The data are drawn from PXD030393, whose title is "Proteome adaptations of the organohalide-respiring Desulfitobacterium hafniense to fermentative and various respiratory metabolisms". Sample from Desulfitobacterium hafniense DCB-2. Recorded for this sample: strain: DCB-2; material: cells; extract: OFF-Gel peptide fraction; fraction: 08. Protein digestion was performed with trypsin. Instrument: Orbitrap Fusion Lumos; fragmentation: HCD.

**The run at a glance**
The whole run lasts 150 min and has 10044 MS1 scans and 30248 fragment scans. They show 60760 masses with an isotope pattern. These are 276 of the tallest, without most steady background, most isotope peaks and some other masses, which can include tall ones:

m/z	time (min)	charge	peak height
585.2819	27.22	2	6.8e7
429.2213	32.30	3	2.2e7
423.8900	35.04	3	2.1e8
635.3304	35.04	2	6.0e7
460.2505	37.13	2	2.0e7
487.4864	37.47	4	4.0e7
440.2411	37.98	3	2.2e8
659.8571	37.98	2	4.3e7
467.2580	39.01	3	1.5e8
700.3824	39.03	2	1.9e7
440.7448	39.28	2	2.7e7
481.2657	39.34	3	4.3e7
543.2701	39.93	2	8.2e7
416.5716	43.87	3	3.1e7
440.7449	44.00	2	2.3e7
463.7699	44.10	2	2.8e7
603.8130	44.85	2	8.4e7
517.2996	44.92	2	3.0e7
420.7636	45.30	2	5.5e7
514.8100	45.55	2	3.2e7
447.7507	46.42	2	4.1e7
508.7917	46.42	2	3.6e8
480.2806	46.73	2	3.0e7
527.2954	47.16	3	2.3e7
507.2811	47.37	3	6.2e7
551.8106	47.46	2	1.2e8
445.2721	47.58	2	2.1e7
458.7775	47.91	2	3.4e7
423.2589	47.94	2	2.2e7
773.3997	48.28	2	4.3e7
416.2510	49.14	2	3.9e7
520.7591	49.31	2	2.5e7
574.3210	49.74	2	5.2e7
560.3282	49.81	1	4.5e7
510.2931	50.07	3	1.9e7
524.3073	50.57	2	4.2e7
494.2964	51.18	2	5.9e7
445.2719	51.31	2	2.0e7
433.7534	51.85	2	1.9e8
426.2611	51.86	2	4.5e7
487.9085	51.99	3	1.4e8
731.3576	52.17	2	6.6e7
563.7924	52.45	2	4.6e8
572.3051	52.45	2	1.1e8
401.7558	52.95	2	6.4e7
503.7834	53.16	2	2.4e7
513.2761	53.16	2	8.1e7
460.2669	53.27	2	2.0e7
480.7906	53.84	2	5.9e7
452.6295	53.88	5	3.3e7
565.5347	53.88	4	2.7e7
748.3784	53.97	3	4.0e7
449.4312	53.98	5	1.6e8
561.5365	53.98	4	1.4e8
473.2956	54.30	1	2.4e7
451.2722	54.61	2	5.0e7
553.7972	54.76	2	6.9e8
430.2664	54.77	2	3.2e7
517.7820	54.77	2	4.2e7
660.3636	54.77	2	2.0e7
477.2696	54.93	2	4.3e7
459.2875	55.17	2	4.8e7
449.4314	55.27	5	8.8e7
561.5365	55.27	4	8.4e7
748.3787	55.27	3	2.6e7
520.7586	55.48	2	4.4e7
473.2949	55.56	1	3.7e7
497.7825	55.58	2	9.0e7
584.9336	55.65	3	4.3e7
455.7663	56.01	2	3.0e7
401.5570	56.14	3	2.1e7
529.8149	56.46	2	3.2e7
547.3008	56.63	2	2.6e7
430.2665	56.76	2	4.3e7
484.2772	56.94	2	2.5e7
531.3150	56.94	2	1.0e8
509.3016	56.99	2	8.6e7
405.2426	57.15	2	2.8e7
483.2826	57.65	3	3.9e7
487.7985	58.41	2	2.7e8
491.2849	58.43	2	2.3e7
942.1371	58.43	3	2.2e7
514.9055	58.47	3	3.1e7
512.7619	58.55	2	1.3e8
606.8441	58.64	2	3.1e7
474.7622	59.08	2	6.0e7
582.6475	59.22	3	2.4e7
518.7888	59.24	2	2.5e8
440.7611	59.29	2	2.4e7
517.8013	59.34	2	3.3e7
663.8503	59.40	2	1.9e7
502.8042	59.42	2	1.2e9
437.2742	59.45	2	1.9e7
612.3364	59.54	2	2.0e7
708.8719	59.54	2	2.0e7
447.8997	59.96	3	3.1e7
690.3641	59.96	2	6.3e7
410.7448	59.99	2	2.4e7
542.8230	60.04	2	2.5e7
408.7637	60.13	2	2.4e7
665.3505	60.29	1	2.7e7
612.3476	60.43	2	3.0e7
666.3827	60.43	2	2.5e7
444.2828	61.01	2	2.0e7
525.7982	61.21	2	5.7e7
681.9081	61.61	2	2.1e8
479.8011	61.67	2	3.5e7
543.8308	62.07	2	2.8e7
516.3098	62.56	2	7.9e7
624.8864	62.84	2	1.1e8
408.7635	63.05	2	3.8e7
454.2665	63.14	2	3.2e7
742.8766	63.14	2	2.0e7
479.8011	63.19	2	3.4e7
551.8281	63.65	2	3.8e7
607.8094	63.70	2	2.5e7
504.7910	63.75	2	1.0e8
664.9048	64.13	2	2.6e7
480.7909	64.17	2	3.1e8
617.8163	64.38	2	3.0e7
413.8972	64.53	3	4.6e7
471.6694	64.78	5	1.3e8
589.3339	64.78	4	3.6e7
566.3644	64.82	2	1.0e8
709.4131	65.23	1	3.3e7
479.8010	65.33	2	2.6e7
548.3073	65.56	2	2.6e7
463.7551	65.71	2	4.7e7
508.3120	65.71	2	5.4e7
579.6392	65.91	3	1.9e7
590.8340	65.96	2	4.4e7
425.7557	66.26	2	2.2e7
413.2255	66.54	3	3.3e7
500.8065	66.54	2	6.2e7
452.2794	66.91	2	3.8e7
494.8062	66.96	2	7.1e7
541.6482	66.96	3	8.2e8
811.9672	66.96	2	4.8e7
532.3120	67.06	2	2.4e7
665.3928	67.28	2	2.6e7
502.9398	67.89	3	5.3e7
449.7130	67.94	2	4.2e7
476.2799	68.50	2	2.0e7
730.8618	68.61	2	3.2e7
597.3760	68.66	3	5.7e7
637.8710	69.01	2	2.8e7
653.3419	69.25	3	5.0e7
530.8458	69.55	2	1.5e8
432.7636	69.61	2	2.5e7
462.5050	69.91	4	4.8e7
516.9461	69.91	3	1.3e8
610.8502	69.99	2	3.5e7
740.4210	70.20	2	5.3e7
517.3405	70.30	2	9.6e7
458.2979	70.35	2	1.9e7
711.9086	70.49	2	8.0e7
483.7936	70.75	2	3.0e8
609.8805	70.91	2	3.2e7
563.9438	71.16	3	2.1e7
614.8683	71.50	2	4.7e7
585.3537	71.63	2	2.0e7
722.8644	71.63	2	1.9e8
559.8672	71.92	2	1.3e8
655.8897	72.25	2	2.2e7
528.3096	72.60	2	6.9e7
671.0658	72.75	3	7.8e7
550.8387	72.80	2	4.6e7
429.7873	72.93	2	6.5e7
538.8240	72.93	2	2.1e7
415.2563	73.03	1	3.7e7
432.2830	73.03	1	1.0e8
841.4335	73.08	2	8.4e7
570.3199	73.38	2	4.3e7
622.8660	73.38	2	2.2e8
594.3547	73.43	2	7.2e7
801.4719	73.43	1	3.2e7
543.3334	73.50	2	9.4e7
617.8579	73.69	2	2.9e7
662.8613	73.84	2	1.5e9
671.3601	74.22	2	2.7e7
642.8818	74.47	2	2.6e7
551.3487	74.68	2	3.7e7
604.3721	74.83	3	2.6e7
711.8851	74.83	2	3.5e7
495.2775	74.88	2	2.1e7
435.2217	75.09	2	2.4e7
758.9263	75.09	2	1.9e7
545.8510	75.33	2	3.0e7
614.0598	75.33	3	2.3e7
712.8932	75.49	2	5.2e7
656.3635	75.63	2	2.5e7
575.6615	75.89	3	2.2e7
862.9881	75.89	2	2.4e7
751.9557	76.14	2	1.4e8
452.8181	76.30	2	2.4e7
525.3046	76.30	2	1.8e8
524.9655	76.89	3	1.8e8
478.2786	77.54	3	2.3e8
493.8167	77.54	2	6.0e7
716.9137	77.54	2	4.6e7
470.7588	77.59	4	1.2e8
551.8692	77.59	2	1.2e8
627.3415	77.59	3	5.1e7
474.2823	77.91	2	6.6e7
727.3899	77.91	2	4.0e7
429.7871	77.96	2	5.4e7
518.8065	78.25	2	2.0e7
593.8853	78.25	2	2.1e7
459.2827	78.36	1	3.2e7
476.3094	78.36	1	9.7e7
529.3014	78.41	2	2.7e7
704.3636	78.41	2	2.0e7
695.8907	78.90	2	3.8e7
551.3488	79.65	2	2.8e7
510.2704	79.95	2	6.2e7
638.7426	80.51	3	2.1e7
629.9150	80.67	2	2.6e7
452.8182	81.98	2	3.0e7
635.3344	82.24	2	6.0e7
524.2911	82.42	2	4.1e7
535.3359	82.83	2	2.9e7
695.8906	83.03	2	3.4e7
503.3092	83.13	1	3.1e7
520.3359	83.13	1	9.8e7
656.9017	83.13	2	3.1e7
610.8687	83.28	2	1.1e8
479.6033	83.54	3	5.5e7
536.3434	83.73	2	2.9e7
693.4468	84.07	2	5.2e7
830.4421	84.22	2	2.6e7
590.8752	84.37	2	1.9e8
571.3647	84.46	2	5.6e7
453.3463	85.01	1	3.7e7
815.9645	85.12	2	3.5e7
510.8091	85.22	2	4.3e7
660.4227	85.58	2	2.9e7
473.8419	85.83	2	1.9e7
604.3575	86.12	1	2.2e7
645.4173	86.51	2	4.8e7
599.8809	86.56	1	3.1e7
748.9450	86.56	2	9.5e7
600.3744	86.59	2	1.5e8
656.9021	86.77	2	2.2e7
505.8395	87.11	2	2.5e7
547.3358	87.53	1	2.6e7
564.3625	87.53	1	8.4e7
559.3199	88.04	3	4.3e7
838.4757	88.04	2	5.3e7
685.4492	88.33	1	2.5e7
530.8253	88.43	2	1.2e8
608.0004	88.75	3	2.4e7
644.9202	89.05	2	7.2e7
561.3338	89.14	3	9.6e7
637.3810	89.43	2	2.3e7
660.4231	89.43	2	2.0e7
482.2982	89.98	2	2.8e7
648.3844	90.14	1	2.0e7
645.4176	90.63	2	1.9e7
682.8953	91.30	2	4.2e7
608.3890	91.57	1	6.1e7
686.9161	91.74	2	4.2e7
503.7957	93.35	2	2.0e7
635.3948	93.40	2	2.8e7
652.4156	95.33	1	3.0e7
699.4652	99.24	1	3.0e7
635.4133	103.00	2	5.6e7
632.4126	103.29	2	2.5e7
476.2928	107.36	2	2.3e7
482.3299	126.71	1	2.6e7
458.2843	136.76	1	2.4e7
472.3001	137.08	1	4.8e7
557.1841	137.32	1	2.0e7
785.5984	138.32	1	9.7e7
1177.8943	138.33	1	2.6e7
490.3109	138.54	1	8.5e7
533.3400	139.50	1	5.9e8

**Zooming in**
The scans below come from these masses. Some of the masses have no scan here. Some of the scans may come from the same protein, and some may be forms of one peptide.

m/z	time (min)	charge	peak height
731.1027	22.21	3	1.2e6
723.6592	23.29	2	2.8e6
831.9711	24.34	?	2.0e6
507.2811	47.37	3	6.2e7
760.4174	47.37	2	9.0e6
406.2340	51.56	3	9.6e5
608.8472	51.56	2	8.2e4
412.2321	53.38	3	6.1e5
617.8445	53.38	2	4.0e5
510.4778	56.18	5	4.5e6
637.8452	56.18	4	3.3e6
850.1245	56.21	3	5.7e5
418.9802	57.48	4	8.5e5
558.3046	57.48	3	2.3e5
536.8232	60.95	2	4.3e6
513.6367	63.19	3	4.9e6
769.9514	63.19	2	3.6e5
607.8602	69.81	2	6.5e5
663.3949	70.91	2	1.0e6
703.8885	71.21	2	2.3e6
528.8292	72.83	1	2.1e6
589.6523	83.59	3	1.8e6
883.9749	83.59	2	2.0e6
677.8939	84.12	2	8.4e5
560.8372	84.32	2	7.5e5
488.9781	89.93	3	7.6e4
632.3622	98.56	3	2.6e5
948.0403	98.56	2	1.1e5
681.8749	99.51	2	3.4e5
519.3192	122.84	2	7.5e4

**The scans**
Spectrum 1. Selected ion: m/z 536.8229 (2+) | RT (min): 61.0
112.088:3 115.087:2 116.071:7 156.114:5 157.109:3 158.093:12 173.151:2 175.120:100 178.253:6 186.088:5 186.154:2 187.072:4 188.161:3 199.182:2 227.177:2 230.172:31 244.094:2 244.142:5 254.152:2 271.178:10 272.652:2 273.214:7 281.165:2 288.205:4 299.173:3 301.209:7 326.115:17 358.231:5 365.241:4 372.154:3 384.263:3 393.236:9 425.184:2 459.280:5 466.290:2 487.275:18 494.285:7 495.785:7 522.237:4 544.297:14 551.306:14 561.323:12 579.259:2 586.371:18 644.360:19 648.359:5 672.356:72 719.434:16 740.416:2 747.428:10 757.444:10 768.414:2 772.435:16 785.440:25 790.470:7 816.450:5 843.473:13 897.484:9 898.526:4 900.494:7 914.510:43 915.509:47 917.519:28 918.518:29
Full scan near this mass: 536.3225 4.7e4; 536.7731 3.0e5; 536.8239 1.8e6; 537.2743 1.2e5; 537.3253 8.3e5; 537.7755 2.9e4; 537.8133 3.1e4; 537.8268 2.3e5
Match: (+229.16)-AGEGQILR
Est. probability: 0.99
Assignments:
175.120,y1
288.205,y2
586.371,y5
772.435,y7
301.209,b1
358.231,b2
487.275,b3
544.297,b4
672.356,b5
785.440,b6
898.526,b7
157.109,y1-H2O
158.093,y1-NH3
271.178,y2-NH3
384.263,y3-NH3
768.414,b6-NH3
273.214,a1
459.280,a3
644.360,a5
757.444,a6
186.088,internal GQ
187.072,internal GE
199.182,internal IL-CO
227.177,internal IL
244.094,internal GEG
299.173,internal GQI
372.154,internal GEGQ
112.088,R-NH3 immonium
230.172,tag ion

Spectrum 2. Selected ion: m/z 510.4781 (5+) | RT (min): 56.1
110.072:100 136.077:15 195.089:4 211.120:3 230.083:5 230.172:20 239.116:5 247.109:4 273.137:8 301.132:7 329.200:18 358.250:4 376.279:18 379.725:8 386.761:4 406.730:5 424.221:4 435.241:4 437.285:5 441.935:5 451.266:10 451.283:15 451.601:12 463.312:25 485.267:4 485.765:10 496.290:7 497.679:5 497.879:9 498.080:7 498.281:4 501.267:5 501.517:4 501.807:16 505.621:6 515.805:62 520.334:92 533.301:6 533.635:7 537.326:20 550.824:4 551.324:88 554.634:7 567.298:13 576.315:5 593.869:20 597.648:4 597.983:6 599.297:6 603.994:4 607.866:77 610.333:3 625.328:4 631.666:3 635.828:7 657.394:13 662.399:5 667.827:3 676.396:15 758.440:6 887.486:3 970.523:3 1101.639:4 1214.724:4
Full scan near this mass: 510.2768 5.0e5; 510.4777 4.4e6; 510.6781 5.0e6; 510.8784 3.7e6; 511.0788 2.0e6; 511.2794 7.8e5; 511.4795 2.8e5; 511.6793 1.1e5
Match: (+229.16)-QK(+229.16)GEEALHYM(+15.99)ETHGSK(+229.16)
Est. probability: 0.99
Assignments:
376.279,y1
463.312,y2
520.334,y3
657.394,y4
329.200,y4++
758.440,y5
379.725,y5++
887.486,y6
599.297,y8++
667.827,y9++
358.250,b2++
386.761,b3++
451.283,b4++
515.805,b5++
1101.639,b6
551.324,b6++
1214.724,b7
607.866,b7++
676.396,b8++
451.266,b8+++
505.621,b9+++
554.634,b10+++
597.648,b11+++
435.241,y6-H2O++
970.523,y7-CH4SO
567.298,y8-CH4SO++
635.828,y9-CH4SO++
497.679,prec-CH4SO^5
195.089,internal HG
211.120,internal TH-CO
239.116,internal TH
273.137,internal HY-CO
301.132,internal HY
110.072,H immonium
136.077,Y immonium
230.172,tag ion
451.601,b8+++ 13C
497.879,prec-CH4SO^5 13C
498.080,prec-CH4SO^5 13C2
498.281,prec-CH4SO^5 13C3
597.983,b11+++ 13C

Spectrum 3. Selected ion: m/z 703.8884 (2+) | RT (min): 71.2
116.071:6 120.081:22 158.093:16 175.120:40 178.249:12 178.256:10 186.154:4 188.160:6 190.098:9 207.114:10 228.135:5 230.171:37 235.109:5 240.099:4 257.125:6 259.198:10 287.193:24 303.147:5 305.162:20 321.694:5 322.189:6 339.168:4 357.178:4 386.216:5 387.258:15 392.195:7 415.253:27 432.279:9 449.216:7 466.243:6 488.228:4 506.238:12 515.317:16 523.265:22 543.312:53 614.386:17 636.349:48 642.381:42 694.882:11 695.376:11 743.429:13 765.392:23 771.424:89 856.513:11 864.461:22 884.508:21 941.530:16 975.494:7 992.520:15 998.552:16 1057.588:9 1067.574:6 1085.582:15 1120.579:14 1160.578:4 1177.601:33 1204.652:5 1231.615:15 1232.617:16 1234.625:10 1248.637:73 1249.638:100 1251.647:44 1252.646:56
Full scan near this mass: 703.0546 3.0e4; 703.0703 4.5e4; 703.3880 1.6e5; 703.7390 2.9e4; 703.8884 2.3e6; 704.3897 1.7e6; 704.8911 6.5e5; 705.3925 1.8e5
Match: (+229.16)-GQQVEIGGSFR
Est. probability: 0.99
Assignments:
175.120,y1
322.189,y2
466.243,y4
523.265,y5
636.349,y6
765.392,y7
864.461,y8
992.520,y9
1120.579,y10
287.193,b1
415.253,b2
543.312,b3
642.381,b4
771.424,b5
884.508,b6
941.530,b7
998.552,b8
1085.582,b9
158.093,y1-NH3
305.162,y2-NH3
392.195,y3-NH3
449.216,y4-NH3
506.238,y5-NH3
975.494,y9-NH3
1067.574,b9-H2O
259.198,a1
387.258,a2
515.317,a3
614.386,a4
743.429,a5
856.513,a6
1057.588,a9
694.882,prec-H2O++
695.376,prec-NH3++
207.114,internal SF-CO
228.135,internal QV
235.109,internal SF
257.125,internal QQ
339.168,internal QVE-H2O
357.178,internal QVE
120.081,F immonium
230.171,tag ion

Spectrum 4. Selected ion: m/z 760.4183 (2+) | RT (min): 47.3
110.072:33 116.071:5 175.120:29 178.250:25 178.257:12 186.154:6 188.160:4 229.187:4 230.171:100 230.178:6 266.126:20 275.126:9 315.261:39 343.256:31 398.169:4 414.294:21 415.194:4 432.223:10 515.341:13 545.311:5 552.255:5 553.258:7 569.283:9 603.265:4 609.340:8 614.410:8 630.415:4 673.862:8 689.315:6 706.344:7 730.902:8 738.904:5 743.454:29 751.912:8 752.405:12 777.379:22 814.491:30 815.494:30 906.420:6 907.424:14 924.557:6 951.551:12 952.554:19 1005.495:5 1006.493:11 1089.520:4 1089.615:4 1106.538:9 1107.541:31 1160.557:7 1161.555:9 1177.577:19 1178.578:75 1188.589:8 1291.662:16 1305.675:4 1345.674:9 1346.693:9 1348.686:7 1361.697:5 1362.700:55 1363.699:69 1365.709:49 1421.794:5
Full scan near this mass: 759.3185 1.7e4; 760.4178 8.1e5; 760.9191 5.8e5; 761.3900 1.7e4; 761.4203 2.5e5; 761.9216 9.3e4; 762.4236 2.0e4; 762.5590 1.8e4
Match: (+229.16)-IATVEAHHQER
Est. probability: 0.99
Assignments:
175.120,y1
432.223,y3
569.283,y4
706.344,y5
777.379,y6
906.420,y7
1005.495,y8
1106.538,y9
1177.577,y10
343.256,b1
414.294,b2
515.341,b3
614.410,b4
743.454,b5
814.491,b6
951.551,b7
415.194,y3-NH3
552.255,y4-NH3
689.315,y5-NH3
1089.520,y9-NH3
1160.557,y10-NH3
315.261,a1
110.072,H immonium
230.171,tag ion
815.494,b6 13C
1161.555,y10-NH3 13C

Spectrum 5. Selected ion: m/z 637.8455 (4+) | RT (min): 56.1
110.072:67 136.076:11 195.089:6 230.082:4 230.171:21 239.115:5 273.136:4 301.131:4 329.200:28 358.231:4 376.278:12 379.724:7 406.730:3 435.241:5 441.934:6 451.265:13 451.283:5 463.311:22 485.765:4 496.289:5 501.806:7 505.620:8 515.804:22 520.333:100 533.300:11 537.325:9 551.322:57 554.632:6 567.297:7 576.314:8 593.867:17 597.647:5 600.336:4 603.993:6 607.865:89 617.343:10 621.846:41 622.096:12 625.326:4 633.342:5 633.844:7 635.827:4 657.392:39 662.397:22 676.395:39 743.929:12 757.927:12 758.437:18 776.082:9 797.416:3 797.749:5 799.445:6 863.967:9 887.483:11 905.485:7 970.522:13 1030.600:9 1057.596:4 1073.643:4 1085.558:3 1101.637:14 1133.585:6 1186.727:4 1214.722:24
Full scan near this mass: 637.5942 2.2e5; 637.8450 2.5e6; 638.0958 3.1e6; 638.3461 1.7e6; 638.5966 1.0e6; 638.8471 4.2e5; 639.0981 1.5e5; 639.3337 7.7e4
Same neutral mass as scan 2, in a different charge state and at about the same time. The peaks in common include that scan's y1, y2, y3, y4, y4++, y5, y5++ and y6.
Match: (+229.16)-QK(+229.16)GEEALHYM(+15.99)ETHGSK(+229.16)
Est. probability: 0.99
Assignments:
376.278,y1
463.311,y2
520.333,y3
657.392,y4
329.200,y4++
758.437,y5
379.724,y5++
887.483,y6
358.231,b1
451.283,b4++
1030.600,b5
515.804,b5++
1101.637,b6
551.322,b6++
1214.722,b7
607.865,b7++
676.395,b8++
451.265,b8+++
757.927,b9++
505.620,b9+++
554.632,b10+++
597.647,b11+++
435.241,y6-H2O++
970.522,y7-CH4SO
1133.585,y8-CH4SO
1073.643,a6
1186.727,a7
621.846,prec-CH4SO++++
633.342,prec-H2O++++
195.089,internal HG
239.115,internal TH
273.136,internal HY-CO
301.131,internal HY
110.072,H immonium
136.076,Y immonium
230.171,tag ion
622.096,prec-CH4SO++++ 13C

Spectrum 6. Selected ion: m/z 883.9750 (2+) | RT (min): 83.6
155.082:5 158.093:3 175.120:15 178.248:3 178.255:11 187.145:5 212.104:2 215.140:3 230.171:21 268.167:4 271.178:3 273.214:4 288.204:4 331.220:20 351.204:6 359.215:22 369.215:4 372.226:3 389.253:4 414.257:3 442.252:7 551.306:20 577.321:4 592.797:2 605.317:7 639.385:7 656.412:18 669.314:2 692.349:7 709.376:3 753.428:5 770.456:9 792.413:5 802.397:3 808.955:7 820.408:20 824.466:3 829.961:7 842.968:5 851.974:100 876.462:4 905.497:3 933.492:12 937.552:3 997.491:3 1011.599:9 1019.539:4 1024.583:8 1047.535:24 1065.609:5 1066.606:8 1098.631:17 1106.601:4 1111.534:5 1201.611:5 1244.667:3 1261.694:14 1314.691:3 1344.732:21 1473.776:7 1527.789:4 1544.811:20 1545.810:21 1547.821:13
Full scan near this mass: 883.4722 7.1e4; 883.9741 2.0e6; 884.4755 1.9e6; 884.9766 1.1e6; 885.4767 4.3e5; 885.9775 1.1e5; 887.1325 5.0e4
Match: (+229.16)-EM(+15.99)YSQLNPGITIR
Est. probability: 0.99
Assignments:
175.120,y1
288.204,y2
389.253,y3
656.412,y6
770.456,y7
1011.599,y9
1098.631,y10
1261.694,y11
359.215,b1
669.314,b3
997.491,b6
1111.534,b7
158.093,y1-NH3
271.178,y2-NH3
372.226,y3-NH3
639.385,y6-NH3
753.428,y7-NH3
1244.667,y11-NH3
1344.732,y12-CH4SO
442.252,b2-CH4SO
605.317,b3-CH4SO
692.349,b4-CH4SO
820.408,b5-CH4SO
933.492,b6-CH4SO
1047.535,b7-CH4SO
1201.611,b9-CH4SO
1314.691,b10-CH4SO
331.220,a1
851.974,prec-CH4SO++
268.167,internal PGI
369.215,internal PGIT
230.171,tag ion

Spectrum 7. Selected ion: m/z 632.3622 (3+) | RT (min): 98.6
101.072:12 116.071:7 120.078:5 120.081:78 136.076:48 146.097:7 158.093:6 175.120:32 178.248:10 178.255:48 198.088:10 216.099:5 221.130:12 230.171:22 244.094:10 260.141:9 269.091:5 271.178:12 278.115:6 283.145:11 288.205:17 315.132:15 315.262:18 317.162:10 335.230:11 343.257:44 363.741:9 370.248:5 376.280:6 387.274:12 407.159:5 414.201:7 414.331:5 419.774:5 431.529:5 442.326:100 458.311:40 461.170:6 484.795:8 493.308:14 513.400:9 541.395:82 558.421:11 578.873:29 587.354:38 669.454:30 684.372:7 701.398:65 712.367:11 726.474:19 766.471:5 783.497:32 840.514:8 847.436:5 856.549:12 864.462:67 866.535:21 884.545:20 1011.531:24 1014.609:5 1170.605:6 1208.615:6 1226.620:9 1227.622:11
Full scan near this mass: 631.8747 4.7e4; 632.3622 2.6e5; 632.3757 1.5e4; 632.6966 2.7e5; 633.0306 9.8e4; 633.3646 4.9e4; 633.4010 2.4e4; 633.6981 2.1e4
Match: (+229.16)-IVVQGGTFYNEAVLR
Est. probability: 0.99
Assignments:
175.120,y1
288.205,y2
387.274,y3
458.311,y4
587.354,y5
701.398,y6
864.462,y7
1011.531,y8
1226.620,y11
343.257,b1
442.326,b2
541.395,b3
669.454,b4
726.474,b5
783.497,b6
884.545,b7
158.093,y1-NH3
271.178,y2-NH3
370.248,y3-NH3
684.372,y6-NH3
847.436,y7-NH3
1208.615,y11-H2O
766.471,b6-NH3
866.535,b7-H2O
315.262,a1
414.331,a2
513.400,a3
856.549,a7
198.088,internal GGT-H2O
216.099,internal GGT
244.094,internal NE
278.115,internal YN
315.132,internal NEA
407.159,internal YNE
414.201,internal NEAV
101.072,Q immonium
120.081,F immonium
136.076,Y immonium
230.171,tag ion
1227.622,y11 13C

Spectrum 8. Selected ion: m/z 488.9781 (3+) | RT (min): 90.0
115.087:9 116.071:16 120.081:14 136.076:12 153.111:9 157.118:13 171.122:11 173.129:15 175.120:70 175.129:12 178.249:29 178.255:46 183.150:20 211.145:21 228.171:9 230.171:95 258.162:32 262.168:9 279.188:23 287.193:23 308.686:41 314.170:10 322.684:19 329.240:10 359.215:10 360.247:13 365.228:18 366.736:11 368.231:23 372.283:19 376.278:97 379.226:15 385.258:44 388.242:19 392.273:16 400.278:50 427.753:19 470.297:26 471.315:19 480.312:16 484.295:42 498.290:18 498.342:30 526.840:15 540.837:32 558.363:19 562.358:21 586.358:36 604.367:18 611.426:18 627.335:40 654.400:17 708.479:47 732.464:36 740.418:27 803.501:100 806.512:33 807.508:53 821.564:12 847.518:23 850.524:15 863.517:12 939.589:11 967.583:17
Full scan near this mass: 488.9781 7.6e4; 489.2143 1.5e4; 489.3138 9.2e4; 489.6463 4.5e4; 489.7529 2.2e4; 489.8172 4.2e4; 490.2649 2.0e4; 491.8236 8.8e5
Match: (+229.16)-ERELPLLPLR
Est. probability: 0.99
Assignments:
175.120,y1
385.258,y3
498.342,y4
611.426,y5
708.479,y6
821.564,y7
359.215,b1
258.162,b2++
322.684,b3++
379.226,b4++
427.753,b5++
967.583,b6
484.295,b6++
540.837,b7++
368.231,y3-NH3
498.290,b2-NH3
627.335,b3-NH3
314.170,b3-NH3++
740.418,b4-NH3
939.589,a6
230.171,tag ion

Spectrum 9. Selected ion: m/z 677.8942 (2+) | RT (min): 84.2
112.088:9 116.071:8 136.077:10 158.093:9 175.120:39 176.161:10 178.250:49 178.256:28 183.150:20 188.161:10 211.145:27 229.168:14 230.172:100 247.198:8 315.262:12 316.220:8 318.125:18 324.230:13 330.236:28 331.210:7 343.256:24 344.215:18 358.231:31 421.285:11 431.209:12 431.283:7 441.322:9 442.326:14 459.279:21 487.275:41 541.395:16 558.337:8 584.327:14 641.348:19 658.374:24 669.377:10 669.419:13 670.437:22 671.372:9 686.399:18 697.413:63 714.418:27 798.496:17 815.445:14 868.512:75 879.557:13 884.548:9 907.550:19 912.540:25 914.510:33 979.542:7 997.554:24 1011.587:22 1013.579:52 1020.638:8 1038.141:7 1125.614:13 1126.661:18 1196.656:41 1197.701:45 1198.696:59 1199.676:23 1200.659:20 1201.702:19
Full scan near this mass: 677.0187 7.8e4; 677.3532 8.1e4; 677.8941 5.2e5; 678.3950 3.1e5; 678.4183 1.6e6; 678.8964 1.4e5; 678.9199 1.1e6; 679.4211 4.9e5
Match: (+229.16)-QEPIPIIC(+57.02)R
Est. probability: 0.99
Assignments:
175.120,y1
658.374,y5
868.512,y7
997.554,y8
358.231,b1
487.275,b2
584.327,b3
697.413,b4
907.550,b6
1020.638,b7
158.093,y1-NH3
318.125,y2-NH3
431.209,y3-NH3
641.348,y5-NH3
979.542,y8-H2O
330.236,a1
459.279,a2
669.419,a4
879.557,a6
669.377,prec-NH3++
324.230,internal IPI
421.285,internal PIPI
112.088,R-NH3 immonium
230.172,tag ion
Likely also present: (+229.16)-LVVEQNIVGR, 2+, precursor 678.42. Ions: y3 331.210, b2 442.326, b3 541.395, y5 558.337, b4 670.437, y6 686.399, b5 798.496, y7 815.445, b6 912.540, y8 914.510, y9 1013.579

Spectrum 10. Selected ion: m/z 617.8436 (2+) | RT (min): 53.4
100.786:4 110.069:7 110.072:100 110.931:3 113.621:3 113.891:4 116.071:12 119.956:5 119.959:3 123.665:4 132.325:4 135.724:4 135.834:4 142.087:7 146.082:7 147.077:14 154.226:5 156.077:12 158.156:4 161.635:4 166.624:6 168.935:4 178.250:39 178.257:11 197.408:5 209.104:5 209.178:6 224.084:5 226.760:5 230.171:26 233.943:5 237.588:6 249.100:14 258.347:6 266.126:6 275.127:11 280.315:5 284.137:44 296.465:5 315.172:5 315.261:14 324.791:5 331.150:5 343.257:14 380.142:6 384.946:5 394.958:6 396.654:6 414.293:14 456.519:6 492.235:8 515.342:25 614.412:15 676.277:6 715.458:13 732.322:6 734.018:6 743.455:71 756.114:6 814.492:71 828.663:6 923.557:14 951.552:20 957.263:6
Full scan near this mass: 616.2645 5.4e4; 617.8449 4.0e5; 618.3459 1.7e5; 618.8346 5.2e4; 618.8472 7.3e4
Relative to scan 4, this peptide measures about 285.15 Da lighter. Recurring here: that scan's b1, b2, b3, b4, b5, b6 and b7. Moved by the same mass: scan 4's y3 to 147.077 (y1 here), y4 to 284.137 (y2 here), y6 to 492.235 (y4 here).
Match: (+229.16)-IATVEAHHQ
Est. probability: 0.99
Assignments:
147.077,y1
284.137,y2
492.235,y4
343.257,b1
414.293,b2
515.342,b3
614.412,b4
743.455,b5
814.492,b6
951.552,b7
266.126,y2-H2O
315.261,a1
715.458,a5
923.557,a7
209.104,internal AH
275.127,internal HH
110.072,H immonium
230.171,tag ion

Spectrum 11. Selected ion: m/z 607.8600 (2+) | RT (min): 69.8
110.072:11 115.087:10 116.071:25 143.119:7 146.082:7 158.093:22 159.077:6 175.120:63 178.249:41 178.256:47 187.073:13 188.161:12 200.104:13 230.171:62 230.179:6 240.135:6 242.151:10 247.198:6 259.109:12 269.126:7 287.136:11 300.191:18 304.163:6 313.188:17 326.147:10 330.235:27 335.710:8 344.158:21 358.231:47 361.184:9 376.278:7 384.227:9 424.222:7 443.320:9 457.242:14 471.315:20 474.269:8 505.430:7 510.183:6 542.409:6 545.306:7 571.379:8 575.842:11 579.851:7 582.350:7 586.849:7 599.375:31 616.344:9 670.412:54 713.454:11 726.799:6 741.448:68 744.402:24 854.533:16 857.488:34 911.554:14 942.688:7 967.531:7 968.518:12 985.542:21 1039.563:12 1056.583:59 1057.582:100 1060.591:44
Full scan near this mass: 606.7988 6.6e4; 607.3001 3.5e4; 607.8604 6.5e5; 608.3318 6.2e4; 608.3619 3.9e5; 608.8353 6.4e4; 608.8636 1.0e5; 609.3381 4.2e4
Match: (+229.16)-QLQAALGER
Est. probability: 0.99
Assignments:
175.120,y1
304.163,y2
361.184,y3
474.269,y4
545.306,y5
616.344,y6
744.402,y7
857.488,y8
358.231,b1
471.315,b2
599.375,b3
670.412,b4
741.448,b5
854.533,b6
911.554,b7
158.093,y1-NH3
287.136,y2-NH3
344.158,y3-NH3
457.242,y4-NH3
582.350,b3-NH3
330.235,a1
443.320,a2
571.379,a3
713.454,a5
159.077,internal GE-CO
187.073,internal GE
200.104,internal QA
242.151,internal LQ
313.188,internal LQA
384.227,internal LQAA
230.171,tag ion

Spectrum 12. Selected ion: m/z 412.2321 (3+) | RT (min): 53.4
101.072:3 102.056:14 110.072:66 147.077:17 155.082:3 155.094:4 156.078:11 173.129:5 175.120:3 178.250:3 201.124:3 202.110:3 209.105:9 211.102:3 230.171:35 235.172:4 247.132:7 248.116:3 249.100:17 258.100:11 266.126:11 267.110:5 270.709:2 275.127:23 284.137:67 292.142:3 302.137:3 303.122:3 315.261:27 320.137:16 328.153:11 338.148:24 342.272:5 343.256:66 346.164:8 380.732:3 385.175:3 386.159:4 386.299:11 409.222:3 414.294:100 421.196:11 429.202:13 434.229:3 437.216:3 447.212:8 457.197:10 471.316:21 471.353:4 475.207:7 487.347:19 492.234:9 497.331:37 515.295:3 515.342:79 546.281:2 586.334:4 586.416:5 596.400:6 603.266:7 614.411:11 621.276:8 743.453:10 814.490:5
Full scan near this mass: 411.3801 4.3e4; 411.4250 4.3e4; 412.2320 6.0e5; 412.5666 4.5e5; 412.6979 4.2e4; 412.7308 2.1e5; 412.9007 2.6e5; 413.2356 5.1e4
Same neutral mass as scan 10, at another charge and at about the same time. Recurring here: that scan's b2, b3, b4, b5, b6, y1, y2 and y4.
Match: (+229.16)-IATVEAHHQ
Est. probability: 0.99
Assignments:
147.077,y1
284.137,y2
421.196,y3
211.102,y3++
492.234,y4
621.276,y5
343.256,b1
414.294,b2
515.342,b3
614.411,b4
743.453,b5
814.490,b6
266.126,y2-H2O
267.110,y2-NH3
475.207,y4-NH3
603.266,y5-H2O
302.137,y5-H2O++
497.331,b3-H2O
596.400,b4-H2O
315.261,a1
386.299,a2
487.347,a3
586.416,a4
173.129,internal TV-CO
201.124,internal TV
209.105,internal AH
247.132,internal HH-CO
275.127,internal HH
320.137,internal EAH-H2O
338.148,internal EAH
346.164,internal AHH
437.216,internal VEAH
101.072,Q immonium
102.056,E immonium
110.072,H immonium
230.171,tag ion

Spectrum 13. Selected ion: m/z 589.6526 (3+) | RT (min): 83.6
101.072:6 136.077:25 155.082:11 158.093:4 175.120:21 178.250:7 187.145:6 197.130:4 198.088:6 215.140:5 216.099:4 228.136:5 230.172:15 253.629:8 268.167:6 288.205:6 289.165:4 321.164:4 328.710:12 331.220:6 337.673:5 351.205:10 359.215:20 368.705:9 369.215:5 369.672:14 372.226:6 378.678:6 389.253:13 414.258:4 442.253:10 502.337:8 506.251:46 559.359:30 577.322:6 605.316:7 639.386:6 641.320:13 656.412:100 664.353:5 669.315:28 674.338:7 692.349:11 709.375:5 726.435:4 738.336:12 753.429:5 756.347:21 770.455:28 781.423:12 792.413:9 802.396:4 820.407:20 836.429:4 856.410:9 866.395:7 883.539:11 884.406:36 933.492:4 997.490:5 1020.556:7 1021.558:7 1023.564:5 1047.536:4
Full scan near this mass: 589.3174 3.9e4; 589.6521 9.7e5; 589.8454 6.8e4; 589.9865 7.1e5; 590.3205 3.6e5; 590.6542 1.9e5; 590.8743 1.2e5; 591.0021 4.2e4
Same neutral mass as scan 6, at another charge and at about the same time. Recurring here: scan 6's b1, b3, b6, y1, y2, y3, y6 and y7.
Match: (+229.16)-EM(+15.99)YSQLNPGITIR
Est. probability: 0.99
Assignments:
175.120,y1
288.205,y2
389.253,y3
502.337,y4
559.359,y5
656.412,y6
328.710,y6++
770.455,y7
883.539,y8
359.215,b1
506.251,b2
669.315,b3
756.347,b4
884.406,b5
997.490,b6
158.093,y1-NH3
372.226,y3-NH3
639.386,y6-NH3
753.429,y7-NH3
442.253,b2-CH4SO
605.316,b3-CH4SO
692.349,b4-CH4SO
738.336,b4-H2O
820.407,b5-CH4SO
866.395,b5-H2O
933.492,b6-CH4SO
1047.536,b7-CH4SO
331.220,a1
641.320,a3
856.410,a5
155.082,internal PG
187.145,internal IT-CO
197.130,internal IT-H2O
198.088,internal SQ-H2O
215.140,internal IT
216.099,internal SQ
228.136,internal LN
268.167,internal PGI
369.215,internal PGIT
101.072,Q immonium
136.077,Y immonium
230.172,tag ion

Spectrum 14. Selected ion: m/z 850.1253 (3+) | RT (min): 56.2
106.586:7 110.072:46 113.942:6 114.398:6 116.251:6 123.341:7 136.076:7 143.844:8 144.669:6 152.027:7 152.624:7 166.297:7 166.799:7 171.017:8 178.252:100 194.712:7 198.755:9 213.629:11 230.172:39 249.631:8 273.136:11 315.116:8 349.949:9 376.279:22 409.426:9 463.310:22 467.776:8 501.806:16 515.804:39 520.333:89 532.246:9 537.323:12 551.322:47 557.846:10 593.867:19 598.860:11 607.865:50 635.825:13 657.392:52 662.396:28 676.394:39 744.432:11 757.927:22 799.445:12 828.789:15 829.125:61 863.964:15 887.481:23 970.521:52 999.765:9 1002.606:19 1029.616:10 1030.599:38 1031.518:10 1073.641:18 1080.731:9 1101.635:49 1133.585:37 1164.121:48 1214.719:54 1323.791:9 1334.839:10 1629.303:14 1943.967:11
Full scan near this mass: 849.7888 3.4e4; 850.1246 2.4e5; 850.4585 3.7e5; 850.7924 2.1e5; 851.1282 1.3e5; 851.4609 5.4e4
The same neutral mass as scan 2, at another charge and at about the same time. The peaks in common include that scan's b7, b7++, b8++, y1, y2, y3, y4 and y6.
Match: (+229.16)-QK(+229.16)GEEALHYM(+15.99)ETHGSK(+229.16)
Est. probability: 0.99
Assignments:
376.279,y1
463.310,y2
520.333,y3
657.392,y4
887.481,y6
1030.599,b5
515.804,b5++
1101.635,b6
551.322,b6++
1214.719,b7
607.865,b7++
676.394,b8++
757.927,b9++
970.521,y7-CH4SO
1133.585,y8-CH4SO
598.860,b7-H2O++
1002.606,a5
1073.641,a6
828.789,prec-CH4SO+++
110.072,H immonium
136.076,Y immonium
230.172,tag ion

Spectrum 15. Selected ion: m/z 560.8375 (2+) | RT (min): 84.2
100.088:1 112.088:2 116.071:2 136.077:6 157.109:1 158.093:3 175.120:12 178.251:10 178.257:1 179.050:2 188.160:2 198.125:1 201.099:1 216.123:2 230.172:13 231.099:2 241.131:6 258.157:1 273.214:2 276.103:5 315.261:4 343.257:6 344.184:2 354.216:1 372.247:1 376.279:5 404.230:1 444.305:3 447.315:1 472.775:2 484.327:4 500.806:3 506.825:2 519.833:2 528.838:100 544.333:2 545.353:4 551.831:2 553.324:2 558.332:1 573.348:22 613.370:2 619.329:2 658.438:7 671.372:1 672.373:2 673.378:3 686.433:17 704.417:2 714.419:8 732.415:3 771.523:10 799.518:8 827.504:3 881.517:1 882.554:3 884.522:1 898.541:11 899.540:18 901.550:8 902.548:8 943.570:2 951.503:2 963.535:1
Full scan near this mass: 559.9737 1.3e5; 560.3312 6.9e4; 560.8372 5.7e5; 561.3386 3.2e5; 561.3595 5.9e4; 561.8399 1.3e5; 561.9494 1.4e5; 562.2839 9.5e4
Match: (+229.16)-LTEIIM(+15.99)R
Est. probability: 0.98
Assignments:
175.120,y1
343.257,b1
444.305,b2
573.348,b3
686.433,b4
799.518,b5
157.109,y1-H2O
158.093,y1-NH3
258.157,y2-CH4SO
484.327,y4-CH4SO
613.370,y5-CH4SO
714.419,y6-CH4SO
882.554,b6-CH4SO
315.261,a1
545.353,a3
658.438,a4
771.523,a5
528.838,prec-CH4SO++
551.831,prec-H2O++
344.184,internal TEI
112.088,R-NH3 immonium
230.172,tag ion

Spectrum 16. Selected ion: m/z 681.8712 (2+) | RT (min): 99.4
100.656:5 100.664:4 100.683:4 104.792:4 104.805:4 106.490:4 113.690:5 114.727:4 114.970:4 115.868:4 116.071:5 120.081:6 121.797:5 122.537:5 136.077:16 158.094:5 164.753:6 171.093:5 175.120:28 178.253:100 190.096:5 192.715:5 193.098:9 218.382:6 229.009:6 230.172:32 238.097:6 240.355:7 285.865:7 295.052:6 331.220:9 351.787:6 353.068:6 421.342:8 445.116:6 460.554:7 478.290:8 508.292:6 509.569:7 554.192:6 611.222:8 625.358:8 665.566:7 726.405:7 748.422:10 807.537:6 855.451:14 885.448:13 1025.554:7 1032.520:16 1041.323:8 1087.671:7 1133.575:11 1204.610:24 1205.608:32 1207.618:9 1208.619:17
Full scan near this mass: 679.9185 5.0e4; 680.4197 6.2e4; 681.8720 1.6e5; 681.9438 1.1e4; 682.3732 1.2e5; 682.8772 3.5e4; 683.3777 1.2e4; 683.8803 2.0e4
Match: (+229.16)-TFFTELGYR
Est. probability: 0.99
Assignments:
175.120,y1
508.292,y4
885.448,y7
1032.520,y8
331.220,b1
478.290,b2
625.358,b3
726.405,b4
855.451,b5
1025.554,b7
158.094,y1-NH3
120.081,F immonium
136.077,Y immonium
230.172,tag ion

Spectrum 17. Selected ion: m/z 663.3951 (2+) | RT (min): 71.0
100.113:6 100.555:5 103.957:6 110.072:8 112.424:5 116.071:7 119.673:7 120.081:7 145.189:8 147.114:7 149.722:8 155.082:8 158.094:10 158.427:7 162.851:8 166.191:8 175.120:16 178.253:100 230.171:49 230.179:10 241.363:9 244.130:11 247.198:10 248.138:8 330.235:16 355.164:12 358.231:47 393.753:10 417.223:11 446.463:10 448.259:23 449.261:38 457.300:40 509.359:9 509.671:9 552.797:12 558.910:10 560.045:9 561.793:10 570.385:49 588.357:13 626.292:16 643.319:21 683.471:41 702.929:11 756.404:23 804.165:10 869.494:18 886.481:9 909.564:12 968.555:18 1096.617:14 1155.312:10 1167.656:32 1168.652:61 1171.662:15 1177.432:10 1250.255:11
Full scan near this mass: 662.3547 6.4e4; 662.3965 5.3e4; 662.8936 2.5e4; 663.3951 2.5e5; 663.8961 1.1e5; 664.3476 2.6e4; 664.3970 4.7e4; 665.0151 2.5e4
Match: (+229.16)-QVILPEQNR
Est. probability: 0.99
Assignments:
175.120,y1
417.223,y3
643.319,y5
756.404,y6
869.494,y7
968.555,y8
358.231,b1
457.300,b2
570.385,b3
683.471,b4
909.564,b6
158.094,y1-NH3
626.292,y5-NH3
330.235,a1
355.164,internal PEQ
230.171,tag ion

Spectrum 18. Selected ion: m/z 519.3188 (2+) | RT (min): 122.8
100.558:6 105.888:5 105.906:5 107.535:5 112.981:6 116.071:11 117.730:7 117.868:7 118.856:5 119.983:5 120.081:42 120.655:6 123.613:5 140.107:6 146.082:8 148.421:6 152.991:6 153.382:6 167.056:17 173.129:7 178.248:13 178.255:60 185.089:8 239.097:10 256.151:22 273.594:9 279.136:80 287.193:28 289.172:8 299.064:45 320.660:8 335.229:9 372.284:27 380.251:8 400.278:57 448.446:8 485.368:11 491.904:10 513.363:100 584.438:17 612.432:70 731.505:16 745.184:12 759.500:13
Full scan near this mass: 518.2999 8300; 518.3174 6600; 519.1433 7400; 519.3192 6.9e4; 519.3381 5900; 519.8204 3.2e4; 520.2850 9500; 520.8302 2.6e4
Match: (+229.16)-GILVFPY
Est. probability: 0.90
Assignments:
279.136,y2
287.193,b1
400.278,b2
513.363,b3
612.432,b4
759.500,b5
372.284,a2
485.368,a3
584.438,a4
731.505,a5
120.081,F immonium

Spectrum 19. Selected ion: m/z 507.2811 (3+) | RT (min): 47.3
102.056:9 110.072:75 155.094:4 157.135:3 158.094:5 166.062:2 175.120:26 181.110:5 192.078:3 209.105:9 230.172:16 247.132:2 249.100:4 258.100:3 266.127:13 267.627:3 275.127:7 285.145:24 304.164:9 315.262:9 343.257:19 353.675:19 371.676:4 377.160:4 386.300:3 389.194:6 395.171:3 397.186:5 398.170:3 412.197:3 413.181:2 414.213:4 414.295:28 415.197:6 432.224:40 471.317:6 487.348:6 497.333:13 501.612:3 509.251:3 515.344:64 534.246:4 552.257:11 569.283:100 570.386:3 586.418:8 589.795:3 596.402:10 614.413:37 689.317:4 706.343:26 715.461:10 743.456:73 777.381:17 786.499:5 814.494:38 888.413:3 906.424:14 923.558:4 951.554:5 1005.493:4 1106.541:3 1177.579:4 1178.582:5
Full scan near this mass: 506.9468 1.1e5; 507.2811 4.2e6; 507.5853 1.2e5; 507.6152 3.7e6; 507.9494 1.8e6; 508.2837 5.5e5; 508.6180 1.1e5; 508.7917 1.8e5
The same neutral mass as scan 4, at another charge and at about the same time. The peaks in common include scan 4's y3, y4, y5, y6, y7, y8, y9 and y10.
Match: (+229.16)-IATVEAHHQER
Est. probability: 0.99
Assignments:
175.120,y1
304.164,y2
432.224,y3
569.283,y4
285.145,y4++
706.343,y5
353.675,y5++
777.381,y6
389.194,y6++
906.424,y7
1005.493,y8
1106.541,y9
1177.579,y10
343.257,b1
414.295,b2
515.344,b3
614.413,b4
743.456,b5
814.494,b6
951.554,b7
158.094,y1-NH3
414.213,y3-H2O
415.197,y3-NH3
552.257,y4-NH3
689.317,y5-NH3
888.413,y7-H2O
497.333,b3-H2O
596.402,b4-H2O
315.262,a1
386.300,a2
487.348,a3
586.418,a4
715.461,a5
786.499,a6
923.558,a7
181.110,internal AH-CO
209.105,internal AH
247.132,internal HH-CO
266.127,internal HQ
275.127,internal HH
377.160,internal HQE-H2O
395.171,internal HQE
102.056,E immonium
110.072,H immonium
230.172,tag ion
1178.582,y10 13C

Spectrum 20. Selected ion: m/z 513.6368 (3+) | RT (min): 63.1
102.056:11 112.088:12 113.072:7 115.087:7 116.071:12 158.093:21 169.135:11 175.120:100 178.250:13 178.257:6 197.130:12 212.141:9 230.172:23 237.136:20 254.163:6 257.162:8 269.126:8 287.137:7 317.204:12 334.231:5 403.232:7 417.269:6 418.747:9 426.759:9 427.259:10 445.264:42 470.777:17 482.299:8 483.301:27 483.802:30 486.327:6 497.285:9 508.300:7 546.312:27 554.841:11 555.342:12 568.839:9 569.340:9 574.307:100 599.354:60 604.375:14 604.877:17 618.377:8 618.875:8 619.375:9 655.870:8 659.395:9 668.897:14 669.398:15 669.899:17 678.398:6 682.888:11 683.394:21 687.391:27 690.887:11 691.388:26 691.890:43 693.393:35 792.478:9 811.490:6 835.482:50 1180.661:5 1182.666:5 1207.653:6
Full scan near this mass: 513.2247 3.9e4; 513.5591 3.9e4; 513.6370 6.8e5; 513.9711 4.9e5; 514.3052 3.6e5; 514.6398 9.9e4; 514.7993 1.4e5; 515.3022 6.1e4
Match: (+229.16)-SQEIPRPVVER
Est. probability: 0.99
Assignments:
175.120,y1
403.232,y3
599.354,y5
426.759,y7++
483.301,y8++
317.204,b1
445.264,b2
574.307,b3
687.391,b4
470.777,b6++
568.839,b8++
618.377,b9++
682.888,b10++
158.093,y1-NH3
287.137,y2-NH3
835.482,y7-NH3
417.269,a2
546.312,a3
659.395,a4
169.135,internal PV-CO
197.130,internal PV
254.163,internal PR
678.398,internal PRPVVE
102.056,E immonium
112.088,R-NH3 immonium
230.172,tag ion
483.802,y8++ 13C
569.340,b8++ 13C
618.875,b9++ 13C
619.375,b9++ 13C2

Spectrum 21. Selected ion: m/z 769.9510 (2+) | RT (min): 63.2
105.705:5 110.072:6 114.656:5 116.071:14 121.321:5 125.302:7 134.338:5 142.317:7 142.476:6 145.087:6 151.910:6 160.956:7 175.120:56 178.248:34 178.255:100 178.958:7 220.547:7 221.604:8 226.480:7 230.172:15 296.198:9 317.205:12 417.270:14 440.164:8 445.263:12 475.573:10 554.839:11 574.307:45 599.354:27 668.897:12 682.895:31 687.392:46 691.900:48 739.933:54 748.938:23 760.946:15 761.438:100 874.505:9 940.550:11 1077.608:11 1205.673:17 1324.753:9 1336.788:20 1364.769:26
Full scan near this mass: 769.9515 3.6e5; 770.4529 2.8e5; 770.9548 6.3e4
Same neutral mass as scan 20, in a different charge state and at about the same time. The peaks in common include scan 20's b1, b2, b3, b4, b10++, y1 and y5.
Match: (+229.16)-SQEIPRPVVER
Est. probability: 0.99
Assignments:
175.120,y1
599.354,y5
317.205,b1
445.263,b2
574.307,b3
687.392,b4
940.550,b6
682.895,b10++
1077.608,y9-NH3
1205.673,y10-NH3
417.270,a2
760.946,prec-H2O++
761.438,prec-NH3++
296.198,internal PVV
230.172,tag ion

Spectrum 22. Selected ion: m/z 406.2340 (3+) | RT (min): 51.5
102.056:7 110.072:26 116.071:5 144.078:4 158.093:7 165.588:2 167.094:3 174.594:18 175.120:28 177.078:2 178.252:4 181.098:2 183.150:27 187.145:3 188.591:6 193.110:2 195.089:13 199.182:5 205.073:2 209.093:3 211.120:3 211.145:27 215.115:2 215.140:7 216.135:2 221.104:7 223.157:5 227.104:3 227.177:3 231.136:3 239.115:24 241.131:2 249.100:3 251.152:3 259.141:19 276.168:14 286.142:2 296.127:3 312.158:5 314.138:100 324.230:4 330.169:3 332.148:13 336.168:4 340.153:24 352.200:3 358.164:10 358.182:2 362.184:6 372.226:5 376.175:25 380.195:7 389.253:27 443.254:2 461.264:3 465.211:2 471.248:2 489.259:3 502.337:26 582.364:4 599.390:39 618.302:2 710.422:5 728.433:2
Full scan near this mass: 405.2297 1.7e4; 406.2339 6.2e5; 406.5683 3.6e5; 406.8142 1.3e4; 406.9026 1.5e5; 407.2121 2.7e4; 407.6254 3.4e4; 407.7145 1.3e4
Match: HTHIEPLITR
Est. probability: 0.99
Assignments:
175.120,y1
276.168,y2
389.253,y3
502.337,y4
599.390,y5
728.433,y6
239.115,b2
376.175,b3
188.591,b3++
489.259,b4
618.302,b5
358.182,b6++
158.093,y1-NH3
259.141,y2-NH3
372.226,y3-NH3
582.364,y5-NH3
710.422,y6-H2O
221.104,b2-H2O
358.164,b3-H2O
471.248,b4-H2O
211.120,a2
461.264,a4
183.150,internal PL-CO
187.145,internal IT-CO
199.182,internal LI-CO
209.093,internal EP-H2O
211.145,internal PL
215.140,internal IT
223.157,internal HI-CO
227.104,internal EP
227.177,internal LI
251.152,internal HI
324.230,internal PLI
352.200,internal THI
362.184,internal HIE-H2O
380.195,internal HIE
102.056,E immonium
110.072,H immonium

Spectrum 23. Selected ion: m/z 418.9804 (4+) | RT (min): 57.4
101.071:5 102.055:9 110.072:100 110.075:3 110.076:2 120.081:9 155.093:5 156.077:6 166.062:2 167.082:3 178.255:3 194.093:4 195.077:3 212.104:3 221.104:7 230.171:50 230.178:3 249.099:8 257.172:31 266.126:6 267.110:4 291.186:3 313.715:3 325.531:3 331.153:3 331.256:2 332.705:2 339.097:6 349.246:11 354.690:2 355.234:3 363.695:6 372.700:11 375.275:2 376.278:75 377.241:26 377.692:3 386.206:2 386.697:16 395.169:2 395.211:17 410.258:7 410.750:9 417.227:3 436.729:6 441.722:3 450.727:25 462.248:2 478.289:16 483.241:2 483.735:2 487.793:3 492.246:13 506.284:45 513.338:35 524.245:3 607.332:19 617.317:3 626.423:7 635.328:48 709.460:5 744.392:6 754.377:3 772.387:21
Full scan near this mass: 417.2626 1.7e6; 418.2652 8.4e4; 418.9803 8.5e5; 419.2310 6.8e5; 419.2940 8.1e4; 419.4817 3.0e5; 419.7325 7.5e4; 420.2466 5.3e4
Match: (+229.16)-FEEHQM(+15.99)IHK(+229.16)
Est. probability: 0.99
Assignments:
376.278,y1
513.338,y2
257.172,y2++
626.423,y3
313.715,y3++
377.241,b1
506.284,b2
635.328,b3
772.387,b4
386.697,b4++
450.727,b5++
524.245,b6++
709.460,y4-CH4SO
617.317,b3-H2O
754.377,b4-H2O
377.692,b4-H2O++
441.722,b5-H2O++
349.246,a1
478.289,a2
607.332,a3
744.392,a4
249.099,internal EH-H2O
266.126,internal HQ
267.110,internal EH
395.169,internal EHQ
101.071,Q immonium
102.055,E immonium
110.072,H immonium
120.081,F immonium
230.171,tag ion

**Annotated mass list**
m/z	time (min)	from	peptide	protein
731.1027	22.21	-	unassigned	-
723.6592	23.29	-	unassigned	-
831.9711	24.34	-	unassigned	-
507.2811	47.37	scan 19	(+229.16)-IATVEAHHQER	Rubrerythrin (B8G1S6)
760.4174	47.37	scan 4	(+229.16)-IATVEAHHQER	Rubrerythrin (B8G1S6)
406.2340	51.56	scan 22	HTHIEPLITR	selA
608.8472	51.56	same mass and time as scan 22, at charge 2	HTHIEPLITR	selA
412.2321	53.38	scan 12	(+229.16)-IATVEAHHQ	Rubrerythrin (B8G1S6)
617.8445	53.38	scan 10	(+229.16)-IATVEAHHQ	Rubrerythrin (B8G1S6)
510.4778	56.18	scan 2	(+229.16)-QK(+229.16)GEEALHYM(+15.99)ETHGSK(+229.16)	CoA-substrate-specific enzyme activase (B8FYN3)
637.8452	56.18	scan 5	(+229.16)-QK(+229.16)GEEALHYM(+15.99)ETHGSK(+229.16)	CoA-substrate-specific enzyme activase (B8FYN3)
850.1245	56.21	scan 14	(+229.16)-QK(+229.16)GEEALHYM(+15.99)ETHGSK(+229.16)	CoA-substrate-specific enzyme activase (B8FYN3)
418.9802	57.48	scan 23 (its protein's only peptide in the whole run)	(+229.16)-FEEHQM(+15.99)IHK(+229.16)	Hemerythrin-like metal-binding protein (B8FST2) (rests on one peptide)
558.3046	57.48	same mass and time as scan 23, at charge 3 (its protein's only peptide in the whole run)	(+229.16)-FEEHQM(+15.99)IHK(+229.16)	Hemerythrin-like metal-binding protein (B8FST2) (rests on one peptide)
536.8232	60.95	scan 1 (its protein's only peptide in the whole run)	(+229.16)-AGEGQILR	Transcriptional regulator, XRE family (B8G090) (rests on one peptide)
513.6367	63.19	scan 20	(+229.16)-SQEIPRPVVER	Flagellar protein FlaG protein (B8FTS7)
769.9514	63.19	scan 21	(+229.16)-SQEIPRPVVER	Flagellar protein FlaG protein (B8FTS7)
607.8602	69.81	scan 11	(+229.16)-QLQAALGER	selA
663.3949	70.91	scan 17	(+229.16)-QVILPEQNR	lon
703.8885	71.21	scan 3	(+229.16)-GQQVEIGGSFR	selA
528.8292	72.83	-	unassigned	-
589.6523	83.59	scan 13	(+229.16)-EM(+15.99)YSQLNPGITIR	CoA-substrate-specific enzyme activase (B8FYN3)
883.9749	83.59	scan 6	(+229.16)-EM(+15.99)YSQLNPGITIR	CoA-substrate-specific enzyme activase (B8FYN3)
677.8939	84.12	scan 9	(+229.16)-QEPIPIIC(+57.02)R	selA
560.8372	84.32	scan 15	(+229.16)-LTEIIM(+15.99)R	lon
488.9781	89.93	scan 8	(+229.16)-ERELPLLPLR	lon
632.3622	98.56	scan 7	(+229.16)-IVVQGGTFYNEAVLR	CoA-substrate-specific enzyme activase (B8FYN3)
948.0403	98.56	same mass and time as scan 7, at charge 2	(+229.16)-IVVQGGTFYNEAVLR	CoA-substrate-specific enzyme activase (B8FYN3)
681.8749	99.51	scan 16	(+229.16)-TFFTELGYR	CoA-substrate-specific enzyme activase (B8FYN3)
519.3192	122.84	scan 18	(+229.16)-GILVFPY	lon

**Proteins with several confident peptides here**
- Scans 2, 5, 6, 7, 13, 14 and 16: 4 peptides of CoA-substrate-specific enzyme activase (Dhaf_2933, B8FYN3). These scans cover residues 364-376, 534-548, 689-697 and 840-855 of its 1415 residues.
- Scans 3, 9, 11 and 22: 4 peptides of L-seryl-tRNA(Sec) selenium transferase (selA, B8FUK2). These scans cover residues 142-151, 186-196, 385-393 and 438-446 of its 476 residues.
- Scans 4, 10, 12 and 19: 2 peptides of Rubrerythrin (Dhaf_0382, B8G1S6). These scans cover residues 127-137 of its 194 residues.
- Scans 8, 15, 17 and 18: 4 peptides of Lon protease (lon, B8FVH1). These scans cover residues 4-20, 193-199 and 730-738 of its 804 residues.